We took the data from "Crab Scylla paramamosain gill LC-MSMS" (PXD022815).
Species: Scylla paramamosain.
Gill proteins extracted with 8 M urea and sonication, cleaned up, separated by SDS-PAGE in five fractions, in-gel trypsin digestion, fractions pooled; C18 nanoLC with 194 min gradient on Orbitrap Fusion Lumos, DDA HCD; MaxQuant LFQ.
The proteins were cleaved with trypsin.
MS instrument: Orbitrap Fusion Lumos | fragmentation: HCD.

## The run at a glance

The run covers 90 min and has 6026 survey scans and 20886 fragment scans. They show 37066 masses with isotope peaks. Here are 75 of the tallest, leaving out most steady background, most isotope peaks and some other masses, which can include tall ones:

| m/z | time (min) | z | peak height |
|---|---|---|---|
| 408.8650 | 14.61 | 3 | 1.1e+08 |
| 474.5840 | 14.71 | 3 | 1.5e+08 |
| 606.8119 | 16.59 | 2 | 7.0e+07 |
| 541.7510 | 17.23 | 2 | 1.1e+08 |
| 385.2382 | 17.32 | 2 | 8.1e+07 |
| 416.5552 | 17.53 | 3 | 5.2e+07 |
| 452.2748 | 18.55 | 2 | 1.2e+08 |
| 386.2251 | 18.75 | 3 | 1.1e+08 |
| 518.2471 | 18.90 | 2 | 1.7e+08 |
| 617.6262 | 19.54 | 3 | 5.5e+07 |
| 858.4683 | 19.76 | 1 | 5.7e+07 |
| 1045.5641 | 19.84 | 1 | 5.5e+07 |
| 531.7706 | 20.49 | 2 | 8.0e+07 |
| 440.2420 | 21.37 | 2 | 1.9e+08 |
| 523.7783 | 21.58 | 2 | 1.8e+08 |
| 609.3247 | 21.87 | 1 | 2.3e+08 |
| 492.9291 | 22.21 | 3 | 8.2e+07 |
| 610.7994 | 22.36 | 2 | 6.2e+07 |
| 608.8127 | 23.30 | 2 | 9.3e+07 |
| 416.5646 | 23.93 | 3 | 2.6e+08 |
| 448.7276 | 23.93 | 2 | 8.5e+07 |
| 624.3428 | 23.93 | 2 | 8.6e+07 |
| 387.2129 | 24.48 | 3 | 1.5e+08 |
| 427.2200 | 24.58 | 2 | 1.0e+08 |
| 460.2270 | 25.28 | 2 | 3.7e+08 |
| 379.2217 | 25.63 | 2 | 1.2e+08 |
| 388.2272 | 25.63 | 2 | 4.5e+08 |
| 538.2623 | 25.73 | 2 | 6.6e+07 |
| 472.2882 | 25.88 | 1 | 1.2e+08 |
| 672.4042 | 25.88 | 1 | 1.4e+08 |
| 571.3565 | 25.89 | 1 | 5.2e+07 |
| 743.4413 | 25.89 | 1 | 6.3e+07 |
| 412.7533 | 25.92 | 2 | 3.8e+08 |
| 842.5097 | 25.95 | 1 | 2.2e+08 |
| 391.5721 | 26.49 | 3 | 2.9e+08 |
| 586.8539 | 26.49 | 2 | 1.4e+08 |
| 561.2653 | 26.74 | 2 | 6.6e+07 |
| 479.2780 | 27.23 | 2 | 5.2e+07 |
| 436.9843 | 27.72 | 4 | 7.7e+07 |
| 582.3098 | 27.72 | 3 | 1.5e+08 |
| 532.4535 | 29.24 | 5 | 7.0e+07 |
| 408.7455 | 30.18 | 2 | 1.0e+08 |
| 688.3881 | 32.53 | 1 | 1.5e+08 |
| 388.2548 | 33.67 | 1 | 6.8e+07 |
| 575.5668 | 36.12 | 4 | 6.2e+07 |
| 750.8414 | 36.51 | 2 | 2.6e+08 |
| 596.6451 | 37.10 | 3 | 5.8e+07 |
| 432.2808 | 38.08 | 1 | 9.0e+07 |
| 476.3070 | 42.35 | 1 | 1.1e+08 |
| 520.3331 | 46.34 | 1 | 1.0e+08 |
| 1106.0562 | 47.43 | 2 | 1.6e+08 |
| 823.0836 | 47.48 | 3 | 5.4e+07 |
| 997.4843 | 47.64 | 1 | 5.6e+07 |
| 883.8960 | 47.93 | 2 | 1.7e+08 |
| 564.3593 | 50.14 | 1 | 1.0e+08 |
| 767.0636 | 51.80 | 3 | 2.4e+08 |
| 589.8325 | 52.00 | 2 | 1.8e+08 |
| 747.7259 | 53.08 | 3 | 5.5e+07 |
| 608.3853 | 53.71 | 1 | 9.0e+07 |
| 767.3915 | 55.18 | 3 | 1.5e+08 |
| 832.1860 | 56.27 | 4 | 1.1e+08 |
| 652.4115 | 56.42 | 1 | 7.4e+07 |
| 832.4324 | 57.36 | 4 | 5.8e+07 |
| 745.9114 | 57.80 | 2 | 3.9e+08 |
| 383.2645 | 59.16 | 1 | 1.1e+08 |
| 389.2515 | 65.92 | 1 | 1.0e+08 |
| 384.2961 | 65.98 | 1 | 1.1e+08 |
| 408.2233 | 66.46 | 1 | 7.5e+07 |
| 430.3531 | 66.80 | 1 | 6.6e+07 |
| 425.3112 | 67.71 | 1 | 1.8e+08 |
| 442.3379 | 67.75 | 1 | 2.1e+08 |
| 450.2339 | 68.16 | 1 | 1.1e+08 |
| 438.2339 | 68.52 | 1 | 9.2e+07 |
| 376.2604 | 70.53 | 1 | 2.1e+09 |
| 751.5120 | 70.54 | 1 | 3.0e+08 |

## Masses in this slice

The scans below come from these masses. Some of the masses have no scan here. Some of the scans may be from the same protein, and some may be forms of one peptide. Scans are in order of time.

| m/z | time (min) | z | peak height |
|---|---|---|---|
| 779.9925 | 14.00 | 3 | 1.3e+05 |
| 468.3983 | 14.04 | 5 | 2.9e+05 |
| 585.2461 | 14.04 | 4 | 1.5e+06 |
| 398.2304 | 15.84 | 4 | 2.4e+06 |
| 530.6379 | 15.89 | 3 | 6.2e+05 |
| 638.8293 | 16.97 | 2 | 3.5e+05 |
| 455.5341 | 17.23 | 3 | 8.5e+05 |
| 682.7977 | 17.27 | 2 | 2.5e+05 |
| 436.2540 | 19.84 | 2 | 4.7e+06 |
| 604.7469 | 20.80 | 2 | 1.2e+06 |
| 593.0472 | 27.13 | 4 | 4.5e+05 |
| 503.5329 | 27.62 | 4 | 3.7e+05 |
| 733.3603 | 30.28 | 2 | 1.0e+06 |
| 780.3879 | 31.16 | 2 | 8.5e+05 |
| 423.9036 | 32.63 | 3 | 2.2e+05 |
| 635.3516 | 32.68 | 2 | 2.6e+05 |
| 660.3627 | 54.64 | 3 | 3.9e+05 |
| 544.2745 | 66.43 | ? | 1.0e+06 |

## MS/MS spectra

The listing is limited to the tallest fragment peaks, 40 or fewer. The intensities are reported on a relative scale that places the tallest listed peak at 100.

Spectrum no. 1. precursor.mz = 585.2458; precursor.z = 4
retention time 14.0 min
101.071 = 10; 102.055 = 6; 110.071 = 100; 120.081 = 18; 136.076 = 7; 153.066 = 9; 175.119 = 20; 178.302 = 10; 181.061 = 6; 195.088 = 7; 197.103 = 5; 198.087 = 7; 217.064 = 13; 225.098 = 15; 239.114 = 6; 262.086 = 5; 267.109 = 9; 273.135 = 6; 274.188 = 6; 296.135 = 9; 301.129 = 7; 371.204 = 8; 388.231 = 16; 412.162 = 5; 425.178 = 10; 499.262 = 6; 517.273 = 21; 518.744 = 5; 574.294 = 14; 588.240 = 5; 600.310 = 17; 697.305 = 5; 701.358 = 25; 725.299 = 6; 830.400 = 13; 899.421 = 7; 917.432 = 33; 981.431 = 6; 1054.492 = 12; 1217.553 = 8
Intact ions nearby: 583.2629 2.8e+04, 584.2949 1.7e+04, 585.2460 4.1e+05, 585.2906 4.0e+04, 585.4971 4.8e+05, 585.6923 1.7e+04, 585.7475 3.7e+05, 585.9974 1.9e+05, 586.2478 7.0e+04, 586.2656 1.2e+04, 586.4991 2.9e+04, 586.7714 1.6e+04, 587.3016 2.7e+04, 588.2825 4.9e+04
Best hit: M[Oxidation]NFSHGTHEYHSETM[Oxidation]ENVR
Certainty: 0.90
Protein: Pyruvate kinase (O3P69_019659, A0AAW0SXD5)
Assignments: {"y(1)": 175.119, "y(2)": 274.188, "y(3)": 388.231, "y(4)": 517.273, "y(8)": 981.431, "b(2)": 262.086, "y(3)-NH3": 371.204, "y(4)-H2O": 499.262, "y(5)-CH4SO": 600.310, "y(6)-CH4SO": 701.358, "y(7)-CH4SO": 830.400, "y(8)-CH4SO": 917.432, "y(9)-CH4SO": 1054.492, "y(10)-CH4SO": 1217.553, "b(2)-CH4SO": 198.087, "int(HG)": 195.088, "int(SH-CO)": 197.103, "int(SH)": 225.098, "int(TH)": 239.114, "int(HE)": 267.109, "int(YH-CO)": 273.135, "int(HGT)": 296.135, "int(YH)": 301.129, "int(GTHE)": 425.178, "imm E": 102.055, "imm H": 110.071, "imm F": 120.081, "imm Y": 136.076}

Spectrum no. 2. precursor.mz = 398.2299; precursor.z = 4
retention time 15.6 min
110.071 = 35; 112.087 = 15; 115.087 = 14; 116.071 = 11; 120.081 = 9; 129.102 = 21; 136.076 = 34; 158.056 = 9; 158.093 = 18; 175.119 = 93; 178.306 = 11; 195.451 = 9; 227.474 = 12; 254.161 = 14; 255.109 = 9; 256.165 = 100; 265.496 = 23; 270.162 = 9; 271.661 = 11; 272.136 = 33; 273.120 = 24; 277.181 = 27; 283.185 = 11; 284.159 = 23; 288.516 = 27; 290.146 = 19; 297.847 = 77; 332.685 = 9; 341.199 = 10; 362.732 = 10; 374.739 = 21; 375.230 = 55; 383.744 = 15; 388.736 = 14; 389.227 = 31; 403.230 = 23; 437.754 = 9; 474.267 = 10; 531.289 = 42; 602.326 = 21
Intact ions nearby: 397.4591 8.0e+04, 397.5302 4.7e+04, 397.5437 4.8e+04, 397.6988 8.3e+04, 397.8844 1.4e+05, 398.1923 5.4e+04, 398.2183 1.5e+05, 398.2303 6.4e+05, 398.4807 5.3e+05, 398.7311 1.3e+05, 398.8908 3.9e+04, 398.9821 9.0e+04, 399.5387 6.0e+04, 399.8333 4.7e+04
Best hit: RDRRPLPPAGALDR
Certainty: 0.99
Protein: RRM domain-containing protein (O3P69_016372, A0AAW0TDX0)
Assignments: {"y(1)": 175.119, "y(2)": 290.146, "y(3)": 403.230, "y(4)": 474.267, "y(5)": 531.289, "y(6)": 602.326, "b(2)": 272.136, "b(4)+++": 195.451, "b(5)++": 341.199, "b(6)+++": 265.496, "b(7)+++": 297.847, "y(1)-NH3": 158.093, "y(2)-NH3": 273.120, "b(2)-NH3": 255.109, "b(4)-NH3++": 284.159, "b(5)-NH3++": 332.685, "b(6)-H2O++": 388.736, "b(6)-NH3++": 389.227, "b(7)-NH3++": 437.754, "int(RP)": 254.161, "imm R-NH3": 112.087}

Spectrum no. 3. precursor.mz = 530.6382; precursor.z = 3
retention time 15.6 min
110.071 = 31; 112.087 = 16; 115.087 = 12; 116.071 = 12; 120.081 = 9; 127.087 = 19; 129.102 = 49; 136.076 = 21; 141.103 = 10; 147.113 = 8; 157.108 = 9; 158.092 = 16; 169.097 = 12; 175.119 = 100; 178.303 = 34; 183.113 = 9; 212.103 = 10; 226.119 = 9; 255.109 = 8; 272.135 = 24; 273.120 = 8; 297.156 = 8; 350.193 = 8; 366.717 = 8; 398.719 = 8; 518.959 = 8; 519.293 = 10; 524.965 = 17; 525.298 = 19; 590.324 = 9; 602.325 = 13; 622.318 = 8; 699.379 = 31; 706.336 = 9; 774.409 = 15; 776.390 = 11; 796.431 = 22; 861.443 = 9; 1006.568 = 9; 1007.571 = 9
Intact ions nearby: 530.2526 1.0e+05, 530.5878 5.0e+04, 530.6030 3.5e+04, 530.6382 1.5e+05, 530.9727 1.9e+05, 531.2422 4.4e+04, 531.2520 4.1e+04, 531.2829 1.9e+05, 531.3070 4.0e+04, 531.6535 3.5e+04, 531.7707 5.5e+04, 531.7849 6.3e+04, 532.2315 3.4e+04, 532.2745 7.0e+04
The same neutral mass as scan 2, at another charge and at about the same time. Shared peaks include scan 2's b(2), y(1) and y(6).
Best hit: RDRRPLPPAGALDR
Certainty: 0.90
Protein: RRM domain-containing protein (O3P69_016372, A0AAW0TDX0)
Assignments: {"y(1)": 175.119, "y(6)": 602.325, "y(7)": 699.379, "y(7)++": 350.193, "y(8)": 796.431, "y(8)++": 398.719, "y(10)": 1006.568, "b(2)": 272.135, "y(1)-H2O": 157.108, "y(1)-NH3": 158.092, "y(2)-NH3": 273.120, "b(2)-NH3": 255.109, "precursor-NH3+++": 524.965, "int(PA-CO)": 141.103, "int(PA)": 169.097, "int(PAG)": 226.119, "int(PAGA)": 297.156, "imm R-NH3": 112.087, "precursor-NH3+++ iso1": 525.298, "y(10) iso1": 1007.571}

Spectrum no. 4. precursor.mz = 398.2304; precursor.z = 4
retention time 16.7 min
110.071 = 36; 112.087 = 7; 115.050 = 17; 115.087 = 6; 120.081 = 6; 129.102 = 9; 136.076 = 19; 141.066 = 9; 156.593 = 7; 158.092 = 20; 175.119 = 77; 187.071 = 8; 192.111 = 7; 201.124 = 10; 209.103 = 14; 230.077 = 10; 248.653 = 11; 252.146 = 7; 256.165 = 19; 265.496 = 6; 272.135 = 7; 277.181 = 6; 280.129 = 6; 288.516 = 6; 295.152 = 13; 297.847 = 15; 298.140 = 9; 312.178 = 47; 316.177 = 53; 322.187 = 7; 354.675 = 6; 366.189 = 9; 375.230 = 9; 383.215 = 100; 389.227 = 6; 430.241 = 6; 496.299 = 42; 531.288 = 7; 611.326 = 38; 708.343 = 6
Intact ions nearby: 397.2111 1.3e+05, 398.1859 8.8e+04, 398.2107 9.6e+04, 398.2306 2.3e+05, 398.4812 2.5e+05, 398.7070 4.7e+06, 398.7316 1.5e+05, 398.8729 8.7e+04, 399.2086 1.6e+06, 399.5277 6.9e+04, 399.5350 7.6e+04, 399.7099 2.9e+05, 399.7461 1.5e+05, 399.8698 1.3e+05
Same precursor as scan 2. Shared peaks include that scan's b(2), b(6)+++, b(7)+++, y(1) and y(5).
Best hit: RDRRPLPPAGALDR
Certainty: 0.90
Protein: RRM domain-containing protein (O3P69_016372, A0AAW0TDX0)
Assignments: {"y(1)": 175.119, "y(5)": 531.288, "b(2)": 272.135, "b(6)+++": 265.496, "b(7)+++": 297.847, "y(1)-NH3": 158.092, "b(6)-NH3++": 389.227, "imm R-NH3": 112.087}

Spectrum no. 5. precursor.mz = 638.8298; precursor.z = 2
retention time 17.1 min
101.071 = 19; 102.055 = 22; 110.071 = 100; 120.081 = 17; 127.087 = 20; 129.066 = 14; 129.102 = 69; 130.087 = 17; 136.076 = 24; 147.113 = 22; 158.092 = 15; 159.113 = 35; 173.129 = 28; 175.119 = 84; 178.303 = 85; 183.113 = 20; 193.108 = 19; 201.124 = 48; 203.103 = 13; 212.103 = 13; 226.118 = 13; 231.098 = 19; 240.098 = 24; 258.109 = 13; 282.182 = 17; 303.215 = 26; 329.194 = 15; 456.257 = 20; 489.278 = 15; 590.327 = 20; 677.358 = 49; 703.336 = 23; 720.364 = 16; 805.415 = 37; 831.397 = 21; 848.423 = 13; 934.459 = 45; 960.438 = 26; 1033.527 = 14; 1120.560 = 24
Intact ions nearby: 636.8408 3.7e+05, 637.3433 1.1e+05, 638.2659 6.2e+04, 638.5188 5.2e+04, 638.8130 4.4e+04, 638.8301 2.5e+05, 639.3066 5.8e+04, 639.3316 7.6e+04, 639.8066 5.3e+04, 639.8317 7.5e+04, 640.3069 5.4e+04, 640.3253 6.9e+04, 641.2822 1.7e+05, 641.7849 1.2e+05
Best hit: [Carbamyl]-ISVEQSTGEKR
Certainty: 0.85
Protein: RRM domain-containing protein (O3P69_016372, A0AAW0TDX0)
Assignments: {"y(1)": 175.119, "y(2)": 303.215, "y(4)": 489.278, "y(5)": 590.327, "y(6)": 677.358, "y(7)": 805.415, "y(8)": 934.459, "y(9)": 1033.527, "y(10)": 1120.560, "y(1)-NH3": 158.092, "b(2)-H2O": 226.118, "a(1)": 129.102, "imm Q": 101.071, "imm E": 102.055}

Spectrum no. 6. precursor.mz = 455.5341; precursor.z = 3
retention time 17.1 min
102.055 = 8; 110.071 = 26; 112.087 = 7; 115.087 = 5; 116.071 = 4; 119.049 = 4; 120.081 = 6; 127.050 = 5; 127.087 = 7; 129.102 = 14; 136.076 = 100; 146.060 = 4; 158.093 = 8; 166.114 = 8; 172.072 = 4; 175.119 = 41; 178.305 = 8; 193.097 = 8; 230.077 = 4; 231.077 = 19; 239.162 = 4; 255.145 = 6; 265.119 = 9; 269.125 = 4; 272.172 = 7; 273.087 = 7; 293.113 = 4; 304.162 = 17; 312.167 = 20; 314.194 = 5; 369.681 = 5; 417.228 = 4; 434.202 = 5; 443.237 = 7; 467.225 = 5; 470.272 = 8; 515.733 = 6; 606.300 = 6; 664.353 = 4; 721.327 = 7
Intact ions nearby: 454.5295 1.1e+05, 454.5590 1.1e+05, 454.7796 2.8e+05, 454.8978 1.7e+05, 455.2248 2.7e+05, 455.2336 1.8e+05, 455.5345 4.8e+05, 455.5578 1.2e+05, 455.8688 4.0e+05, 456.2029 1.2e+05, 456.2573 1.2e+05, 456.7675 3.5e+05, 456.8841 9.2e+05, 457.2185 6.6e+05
Best hit: NGYYEDYERR
Certainty: 0.99
Protein: RRM domain-containing protein (O3P69_016372, A0AAW0TDX0)
Assignments: {"y(1)": 175.119, "y(2)++": 166.114, "y(4)++": 312.167, "y(5)++": 369.681, "y(6)++": 434.202, "y(7)++": 515.733, "b(2)": 172.072, "y(1)-NH3": 158.093, "y(2)-NH3": 314.194, "y(3)-NH3": 443.237, "y(4)-NH3": 606.300, "y(5)-NH3": 721.327, "int(YE-CO)": 265.119, "int(YE)": 293.113, "imm E": 102.055, "imm R-NH3": 112.087, "imm Y": 136.076}

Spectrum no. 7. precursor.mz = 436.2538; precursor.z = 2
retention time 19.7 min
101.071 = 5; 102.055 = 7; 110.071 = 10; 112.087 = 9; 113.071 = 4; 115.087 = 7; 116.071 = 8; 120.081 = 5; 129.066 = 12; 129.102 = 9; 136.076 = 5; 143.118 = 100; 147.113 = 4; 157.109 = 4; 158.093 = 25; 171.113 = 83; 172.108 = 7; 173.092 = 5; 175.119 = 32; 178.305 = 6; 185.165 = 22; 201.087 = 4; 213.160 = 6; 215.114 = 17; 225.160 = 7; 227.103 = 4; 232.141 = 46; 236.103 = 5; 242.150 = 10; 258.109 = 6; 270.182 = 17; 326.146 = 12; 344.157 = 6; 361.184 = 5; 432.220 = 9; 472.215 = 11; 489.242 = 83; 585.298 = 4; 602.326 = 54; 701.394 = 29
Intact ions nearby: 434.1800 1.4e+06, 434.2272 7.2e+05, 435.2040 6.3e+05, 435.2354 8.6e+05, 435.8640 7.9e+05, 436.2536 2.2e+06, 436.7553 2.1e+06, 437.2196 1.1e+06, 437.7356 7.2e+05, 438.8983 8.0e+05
Best hit: AVVLGAEGR
Certainty: 0.99
Protein: Delta(3,5)-Delta(2,4)-dienoyl-CoA isomerase, mitochondrial (O3P69_019422, A0AAW0SZT9)
Assignments: {"y(1)": 175.119, "y(2)": 232.141, "y(3)": 361.184, "y(4)": 432.220, "y(5)": 489.242, "y(6)": 602.326, "y(7)": 701.394, "b(2)": 171.113, "b(3)": 270.182, "y(1)-H2O": 157.109, "y(1)-NH3": 158.093, "y(2)-NH3": 215.114, "y(3)-NH3": 344.157, "y(5)-NH3": 472.215, "y(6)-NH3": 585.298, "a(2)": 143.118, "int(GA-CO)": 101.071, "int(GA)": 129.066, "int(AE-CO)": 173.092, "int(VL-CO)": 185.165, "int(AE)": 201.087, "int(VL)": 213.160, "int(LGA)": 242.150, "int(GAE)": 258.109, "imm E": 102.055, "imm R-NH3": 112.087}

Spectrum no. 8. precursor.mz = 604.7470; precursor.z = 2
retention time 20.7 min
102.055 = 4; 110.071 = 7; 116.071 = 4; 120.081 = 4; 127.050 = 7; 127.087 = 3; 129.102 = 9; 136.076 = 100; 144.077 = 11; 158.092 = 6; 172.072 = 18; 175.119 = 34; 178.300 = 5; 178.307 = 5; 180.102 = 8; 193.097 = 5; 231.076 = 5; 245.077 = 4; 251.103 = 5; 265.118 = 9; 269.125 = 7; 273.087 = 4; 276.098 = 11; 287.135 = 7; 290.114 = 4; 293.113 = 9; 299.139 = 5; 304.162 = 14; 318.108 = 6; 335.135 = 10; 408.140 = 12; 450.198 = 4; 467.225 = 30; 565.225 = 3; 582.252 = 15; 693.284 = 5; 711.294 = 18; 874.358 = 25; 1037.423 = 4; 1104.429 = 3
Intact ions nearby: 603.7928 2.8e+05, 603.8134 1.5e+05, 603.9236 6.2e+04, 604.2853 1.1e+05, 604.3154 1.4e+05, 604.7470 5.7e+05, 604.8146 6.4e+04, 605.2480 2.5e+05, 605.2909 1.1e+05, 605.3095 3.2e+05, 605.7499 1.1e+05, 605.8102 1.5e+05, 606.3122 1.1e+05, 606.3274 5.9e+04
Best hit: NGYYEDYER
Certainty: 0.99
Protein: RRM domain-containing protein (O3P69_016372, A0AAW0TDX0)
Assignments: {"y(1)": 175.119, "y(2)": 304.162, "y(3)": 467.225, "y(4)": 582.252, "y(5)": 711.294, "y(6)": 874.358, "y(7)": 1037.423, "b(2)": 172.072, "b(3)": 335.135, "y(1)-NH3": 158.092, "y(2)-NH3": 287.135, "y(3)-NH3": 450.198, "y(4)-NH3": 565.225, "y(5)-H2O": 693.284, "b(3)-NH3": 318.108, "a(2)": 144.077, "int(ED)": 245.077, "int(YE-CO)": 265.118, "int(YE)": 293.113, "int(YED)": 408.140, "imm E": 102.055, "imm Y": 136.076}

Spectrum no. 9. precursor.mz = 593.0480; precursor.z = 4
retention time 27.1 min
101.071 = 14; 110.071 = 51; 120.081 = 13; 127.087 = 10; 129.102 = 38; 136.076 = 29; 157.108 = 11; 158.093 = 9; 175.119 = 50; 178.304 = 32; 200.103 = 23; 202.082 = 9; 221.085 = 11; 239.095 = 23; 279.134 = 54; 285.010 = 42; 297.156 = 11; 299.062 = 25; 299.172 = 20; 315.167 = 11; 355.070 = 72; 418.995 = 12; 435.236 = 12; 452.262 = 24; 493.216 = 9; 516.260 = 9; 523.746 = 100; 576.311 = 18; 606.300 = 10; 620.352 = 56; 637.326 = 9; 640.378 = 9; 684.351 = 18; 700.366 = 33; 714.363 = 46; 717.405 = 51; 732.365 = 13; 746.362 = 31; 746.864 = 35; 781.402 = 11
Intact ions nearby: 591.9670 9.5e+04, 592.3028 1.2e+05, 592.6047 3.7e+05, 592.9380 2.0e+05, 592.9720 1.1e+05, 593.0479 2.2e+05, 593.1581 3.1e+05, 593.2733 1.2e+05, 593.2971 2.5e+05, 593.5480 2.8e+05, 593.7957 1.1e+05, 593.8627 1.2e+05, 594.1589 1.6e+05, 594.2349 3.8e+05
Best hit: RPPM[Oxidation]GDRYGPPPPGPPPAPPM[Oxidation]R
Certainty: 0.90
Protein: RRM domain-containing protein (O3P69_016372, A0AAW0TDX0)
Assignments: {"y(1)": 175.119, "y(4)": 516.260, "y(6)": 684.351, "y(7)": 781.402, "b(9)++": 523.746, "b(14)++": 746.362, "y(1)-H2O": 157.108, "y(1)-NH3": 158.093, "y(4)-CH4SO": 452.262, "y(6)-CH4SO": 620.352, "y(7)-CH4SO": 717.405, "b(6)-CH4SO": 606.300, "imm Y": 136.076, "b(14)++ iso1": 746.864}

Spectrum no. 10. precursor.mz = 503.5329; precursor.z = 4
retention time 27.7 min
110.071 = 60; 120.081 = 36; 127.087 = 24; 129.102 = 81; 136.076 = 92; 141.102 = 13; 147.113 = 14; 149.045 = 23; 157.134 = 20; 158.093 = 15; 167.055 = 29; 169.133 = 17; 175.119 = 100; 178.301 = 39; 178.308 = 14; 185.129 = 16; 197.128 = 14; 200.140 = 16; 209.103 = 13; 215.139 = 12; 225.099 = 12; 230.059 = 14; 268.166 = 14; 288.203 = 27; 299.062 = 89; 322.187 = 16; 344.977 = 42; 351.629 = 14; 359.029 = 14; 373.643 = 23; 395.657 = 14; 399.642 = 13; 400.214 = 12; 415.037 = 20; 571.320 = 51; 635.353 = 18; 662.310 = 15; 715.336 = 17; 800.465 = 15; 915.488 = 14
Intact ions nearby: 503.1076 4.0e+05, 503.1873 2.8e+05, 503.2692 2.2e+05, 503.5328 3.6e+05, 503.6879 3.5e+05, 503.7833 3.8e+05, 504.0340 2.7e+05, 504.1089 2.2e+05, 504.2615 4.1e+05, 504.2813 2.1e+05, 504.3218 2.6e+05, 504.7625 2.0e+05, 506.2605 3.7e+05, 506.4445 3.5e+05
Best hit: IGHSHPVAIALDTKGPEIR
Certainty: 0.90
Protein: Pyruvate kinase (O3P69_019659, A0AAW0SXD5)
Assignments: {"y(1)": 175.119, "y(2)": 288.203, "y(5)": 571.320, "y(7)": 800.465, "y(8)": 915.488, "b(8)++": 400.214, "y(1)-NH3": 158.093, "int(PVA)": 268.166, "imm H": 110.071}

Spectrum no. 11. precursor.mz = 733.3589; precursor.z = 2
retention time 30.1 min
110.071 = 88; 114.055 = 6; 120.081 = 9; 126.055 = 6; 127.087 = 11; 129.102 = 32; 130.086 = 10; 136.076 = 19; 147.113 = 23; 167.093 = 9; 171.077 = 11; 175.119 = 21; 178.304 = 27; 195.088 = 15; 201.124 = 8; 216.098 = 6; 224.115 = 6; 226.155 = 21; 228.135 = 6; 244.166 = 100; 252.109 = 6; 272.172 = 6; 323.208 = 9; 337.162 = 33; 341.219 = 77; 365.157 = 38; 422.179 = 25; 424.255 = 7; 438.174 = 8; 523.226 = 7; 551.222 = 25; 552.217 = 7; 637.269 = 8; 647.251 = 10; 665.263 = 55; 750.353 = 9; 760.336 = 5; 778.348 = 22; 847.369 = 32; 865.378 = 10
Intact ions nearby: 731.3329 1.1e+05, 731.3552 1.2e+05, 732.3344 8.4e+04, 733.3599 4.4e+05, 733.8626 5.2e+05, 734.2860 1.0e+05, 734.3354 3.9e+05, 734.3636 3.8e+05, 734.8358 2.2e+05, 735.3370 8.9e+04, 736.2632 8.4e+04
Best hit: [Acetyl]-AGGHGENISIM[Oxidation]PPK
Certainty: 0.99
Protein: RRM domain-containing protein (O3P69_016372, A0AAW0TDX0)
Assignments: {"y(1)": 147.113, "y(2)": 244.166, "y(3)": 341.219, "b(1)": 114.055, "b(2)": 171.077, "b(4)": 365.157, "b(5)": 422.179, "b(6)": 551.222, "b(7)": 665.263, "b(8)": 778.348, "b(9)": 865.378, "y(1)-H2O": 129.102, "y(1)-NH3": 130.086, "y(2)-H2O": 226.155, "y(3)-H2O": 323.208, "y(4)-CH4SO": 424.255, "b(7)-H2O": 647.251, "b(8)-H2O": 760.336, "b(9)-H2O": 847.369, "a(4)": 337.162, "a(6)": 523.226, "a(7)": 637.269, "a(8)": 750.353, "int(GH-CO)": 167.093, "int(GH)": 195.088, "int(IS)": 201.124, "int(NI)": 228.135, "int(GGH)": 252.109, "int(HGEN)": 438.174, "imm H": 110.071}

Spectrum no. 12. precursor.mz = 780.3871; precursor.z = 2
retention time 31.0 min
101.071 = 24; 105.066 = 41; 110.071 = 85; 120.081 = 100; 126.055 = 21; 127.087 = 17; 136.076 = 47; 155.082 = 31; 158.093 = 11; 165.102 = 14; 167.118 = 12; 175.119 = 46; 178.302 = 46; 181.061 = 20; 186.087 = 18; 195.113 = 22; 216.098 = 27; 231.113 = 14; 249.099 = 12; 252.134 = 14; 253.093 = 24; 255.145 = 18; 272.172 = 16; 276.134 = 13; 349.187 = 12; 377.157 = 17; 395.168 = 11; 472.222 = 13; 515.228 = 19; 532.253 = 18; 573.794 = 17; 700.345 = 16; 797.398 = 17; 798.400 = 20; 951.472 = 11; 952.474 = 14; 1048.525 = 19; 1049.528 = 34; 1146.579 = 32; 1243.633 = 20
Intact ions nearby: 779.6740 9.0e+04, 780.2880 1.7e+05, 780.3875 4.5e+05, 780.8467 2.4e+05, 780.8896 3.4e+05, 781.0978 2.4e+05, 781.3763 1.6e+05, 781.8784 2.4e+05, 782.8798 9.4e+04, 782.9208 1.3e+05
Best hit: YGPPPPGPPPAPPM[Dioxidation]R
Certainty: 0.35
Protein: RRM domain-containing protein (O3P69_016372, A0AAW0TDX0), if the peptide is right
Assignments: {"y(1)": 175.119, "y(4)": 532.253, "y(6)": 700.345, "y(7)": 797.398, "y(9)": 951.472, "y(10)": 1048.525, "y(1)-NH3": 158.093, "y(4)-NH3": 515.228, "int(GPP)": 252.134, "int(GPPP)": 349.187, "imm Y": 136.076}

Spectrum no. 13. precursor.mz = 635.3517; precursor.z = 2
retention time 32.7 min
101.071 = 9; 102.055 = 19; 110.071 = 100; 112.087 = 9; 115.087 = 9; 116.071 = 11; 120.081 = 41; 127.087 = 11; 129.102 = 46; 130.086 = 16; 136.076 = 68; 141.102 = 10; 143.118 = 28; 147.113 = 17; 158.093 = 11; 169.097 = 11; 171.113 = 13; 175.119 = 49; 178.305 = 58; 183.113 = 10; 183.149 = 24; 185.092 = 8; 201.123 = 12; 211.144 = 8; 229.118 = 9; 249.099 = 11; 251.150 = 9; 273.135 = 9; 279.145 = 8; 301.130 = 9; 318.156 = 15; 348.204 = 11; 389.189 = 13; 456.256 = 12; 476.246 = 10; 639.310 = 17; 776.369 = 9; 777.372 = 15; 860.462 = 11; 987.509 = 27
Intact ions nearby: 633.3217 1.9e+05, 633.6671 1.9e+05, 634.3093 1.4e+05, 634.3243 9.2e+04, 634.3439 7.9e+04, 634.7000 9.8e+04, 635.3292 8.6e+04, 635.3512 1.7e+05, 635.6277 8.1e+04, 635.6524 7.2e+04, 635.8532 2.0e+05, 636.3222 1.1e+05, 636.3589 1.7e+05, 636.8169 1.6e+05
Best hit: GIIPIHYTAER
Certainty: 0.99
Protein: Pyruvate kinase (O3P69_019659, A0AAW0SXD5)
Assignments: {"y(1)": 175.119, "y(4)": 476.246, "y(5)": 639.310, "y(6)": 776.369, "b(2)": 171.113, "y(1)-NH3": 158.093, "a(2)": 143.118, "int(PIH)": 348.204, "imm E": 102.055, "imm H": 110.071, "imm R-NH3": 112.087, "imm Y": 136.076}

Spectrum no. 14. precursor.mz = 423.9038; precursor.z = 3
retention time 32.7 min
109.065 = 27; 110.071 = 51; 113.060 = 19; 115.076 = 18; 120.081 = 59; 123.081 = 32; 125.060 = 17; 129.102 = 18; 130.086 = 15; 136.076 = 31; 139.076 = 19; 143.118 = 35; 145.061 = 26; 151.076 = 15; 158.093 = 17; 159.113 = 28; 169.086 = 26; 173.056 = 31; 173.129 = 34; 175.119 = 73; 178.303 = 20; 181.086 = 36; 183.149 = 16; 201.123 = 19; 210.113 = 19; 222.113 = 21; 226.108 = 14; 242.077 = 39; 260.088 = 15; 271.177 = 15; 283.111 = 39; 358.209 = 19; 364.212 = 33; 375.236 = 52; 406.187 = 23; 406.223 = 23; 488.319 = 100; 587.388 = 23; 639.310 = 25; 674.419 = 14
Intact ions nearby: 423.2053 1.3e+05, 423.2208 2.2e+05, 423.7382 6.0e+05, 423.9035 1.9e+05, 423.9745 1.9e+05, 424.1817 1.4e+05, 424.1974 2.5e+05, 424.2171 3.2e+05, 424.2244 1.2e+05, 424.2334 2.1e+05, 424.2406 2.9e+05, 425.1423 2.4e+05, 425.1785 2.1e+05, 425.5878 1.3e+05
Best hit: GIIPIHYTAER
Certainty: 0.60
Protein: Pyruvate kinase (O3P69_019659, A0AAW0SXD5), if the peptide is right
Assignments: {"y(1)": 175.119, "y(5)": 639.310, "y(1)-NH3": 158.093, "a(2)": 143.118, "imm H": 110.071, "imm Y": 136.076}
Looks chimeric with: DGSVISIR, charge 2, m/z 423.74; its peaks: b(2) 173.056, b(3) 260.088, y(3) 375.236, y(4) 488.319, y(5) 587.388, y(6) 674.419

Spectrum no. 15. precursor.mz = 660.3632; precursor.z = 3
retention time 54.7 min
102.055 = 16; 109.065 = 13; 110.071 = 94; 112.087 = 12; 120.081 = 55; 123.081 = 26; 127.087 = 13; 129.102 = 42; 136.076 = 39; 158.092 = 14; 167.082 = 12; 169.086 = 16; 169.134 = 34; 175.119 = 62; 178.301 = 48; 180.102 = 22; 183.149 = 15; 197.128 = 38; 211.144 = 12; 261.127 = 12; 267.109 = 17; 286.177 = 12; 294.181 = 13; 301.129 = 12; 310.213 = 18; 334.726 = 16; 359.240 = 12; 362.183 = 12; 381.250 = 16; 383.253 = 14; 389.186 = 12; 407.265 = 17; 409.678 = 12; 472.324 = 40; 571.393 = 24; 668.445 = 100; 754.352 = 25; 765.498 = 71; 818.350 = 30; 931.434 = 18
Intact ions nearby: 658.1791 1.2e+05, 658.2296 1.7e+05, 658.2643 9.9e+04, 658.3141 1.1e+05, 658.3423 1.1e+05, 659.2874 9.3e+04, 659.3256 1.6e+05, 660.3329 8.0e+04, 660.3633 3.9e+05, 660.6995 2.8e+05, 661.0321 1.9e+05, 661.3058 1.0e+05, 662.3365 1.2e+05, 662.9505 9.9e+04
Best hit: IM[Oxidation]QYHELPSVPPVLALR
Certainty: 0.99
Protein: Uncharacterized protein (O3P69_019453, A0AAW0SXD7)
Assignments: {"y(1)": 175.119, "y(3)": 359.240, "y(4)": 472.324, "y(5)": 571.393, "y(6)": 668.445, "y(6)++": 334.726, "y(7)": 765.498, "y(7)++": 383.253, "b(2)": 261.127, "b(3)": 389.186, "b(6)": 818.350, "b(6)++": 409.678, "b(7)": 931.434, "y(1)-NH3": 158.092, "b(2)-CH4SO": 197.128, "b(6)-CH4SO": 754.352, "int(LP-CO)": 183.149, "int(LP)": 211.144, "int(HE)": 267.109, "int(VPP)": 294.181, "int(YH)": 301.129, "int(PVL)": 310.213, "int(PVLA)": 381.250, "int(PPVL)": 407.265, "imm E": 102.055, "imm H": 110.071, "imm R-NH3": 112.087, "imm Y": 136.076}

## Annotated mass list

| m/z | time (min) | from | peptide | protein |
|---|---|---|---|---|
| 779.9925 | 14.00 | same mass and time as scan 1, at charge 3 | M[Oxidation]NFSHGTHEYHSETM[Oxidation]ENVR | Pyruvate kinase (A0AAW0SXD5) |
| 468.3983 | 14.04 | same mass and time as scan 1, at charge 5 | M[Oxidation]NFSHGTHEYHSETM[Oxidation]ENVR | Pyruvate kinase (A0AAW0SXD5) |
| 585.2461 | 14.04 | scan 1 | M[Oxidation]NFSHGTHEYHSETM[Oxidation]ENVR | Pyruvate kinase (A0AAW0SXD5) |
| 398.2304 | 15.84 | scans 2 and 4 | RDRRPLPPAGALDR | RRM domain-containing protein (A0AAW0TDX0) |
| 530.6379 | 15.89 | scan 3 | RDRRPLPPAGALDR | RRM domain-containing protein (A0AAW0TDX0) |
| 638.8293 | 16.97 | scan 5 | [Carbamyl]-ISVEQSTGEKR | RRM domain-containing protein (A0AAW0TDX0) |
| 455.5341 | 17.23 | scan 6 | NGYYEDYERR | RRM domain-containing protein (A0AAW0TDX0) |
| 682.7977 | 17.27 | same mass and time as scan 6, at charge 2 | NGYYEDYERR | RRM domain-containing protein (A0AAW0TDX0) |
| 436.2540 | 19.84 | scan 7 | AVVLGAEGR | Delta(3,5)-Delta(2,4)-dienoyl-CoA isomerase, mitochondrial (A0AAW0SZT9) |
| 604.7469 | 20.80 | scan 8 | NGYYEDYER | RRM domain-containing protein (A0AAW0TDX0) |
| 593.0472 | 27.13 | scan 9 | RPPM[Oxidation]GDRYGPPPPGPPPAPPM[Oxidation]R | RRM domain-containing protein (A0AAW0TDX0) |
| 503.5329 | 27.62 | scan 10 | IGHSHPVAIALDTKGPEIR | Pyruvate kinase (A0AAW0SXD5) |
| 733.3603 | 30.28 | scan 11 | [Acetyl]-AGGHGENISIM[Oxidation]PPK | RRM domain-containing protein (A0AAW0TDX0) |
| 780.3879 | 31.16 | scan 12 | YGPPPPGPPPAPPM[Dioxidation]R (only a guess) | RRM domain-containing protein (A0AAW0TDX0), if the peptide is right |
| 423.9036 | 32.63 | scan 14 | GIIPIHYTAER (uncertain) | Pyruvate kinase (A0AAW0SXD5), if the peptide is right |
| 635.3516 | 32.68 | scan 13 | GIIPIHYTAER | Pyruvate kinase (A0AAW0SXD5) |
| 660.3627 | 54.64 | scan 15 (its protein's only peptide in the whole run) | IM[Oxidation]QYHELPSVPPVLALR | Uncharacterized protein (A0AAW0SXD7) (rests on one peptide) |
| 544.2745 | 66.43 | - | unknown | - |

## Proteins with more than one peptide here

- Scans 1, 10 and 13: 3 peptides of Pyruvate kinase (O3P69_019659, A0AAW0SXD5). These scans cover residues 68-86, 96-114 and 452-462 of its 515 residues. Scan 14 may belong here too.
- Scans 2, 3, 4, 5, 6, 8, 9 and 11: 6 peptides of RRM domain-containing protein (O3P69_016372, A0AAW0TDX0). These scans cover residues 2-15, 79-89 and 125-169 of its 271 residues. Scan 12 may belong here too.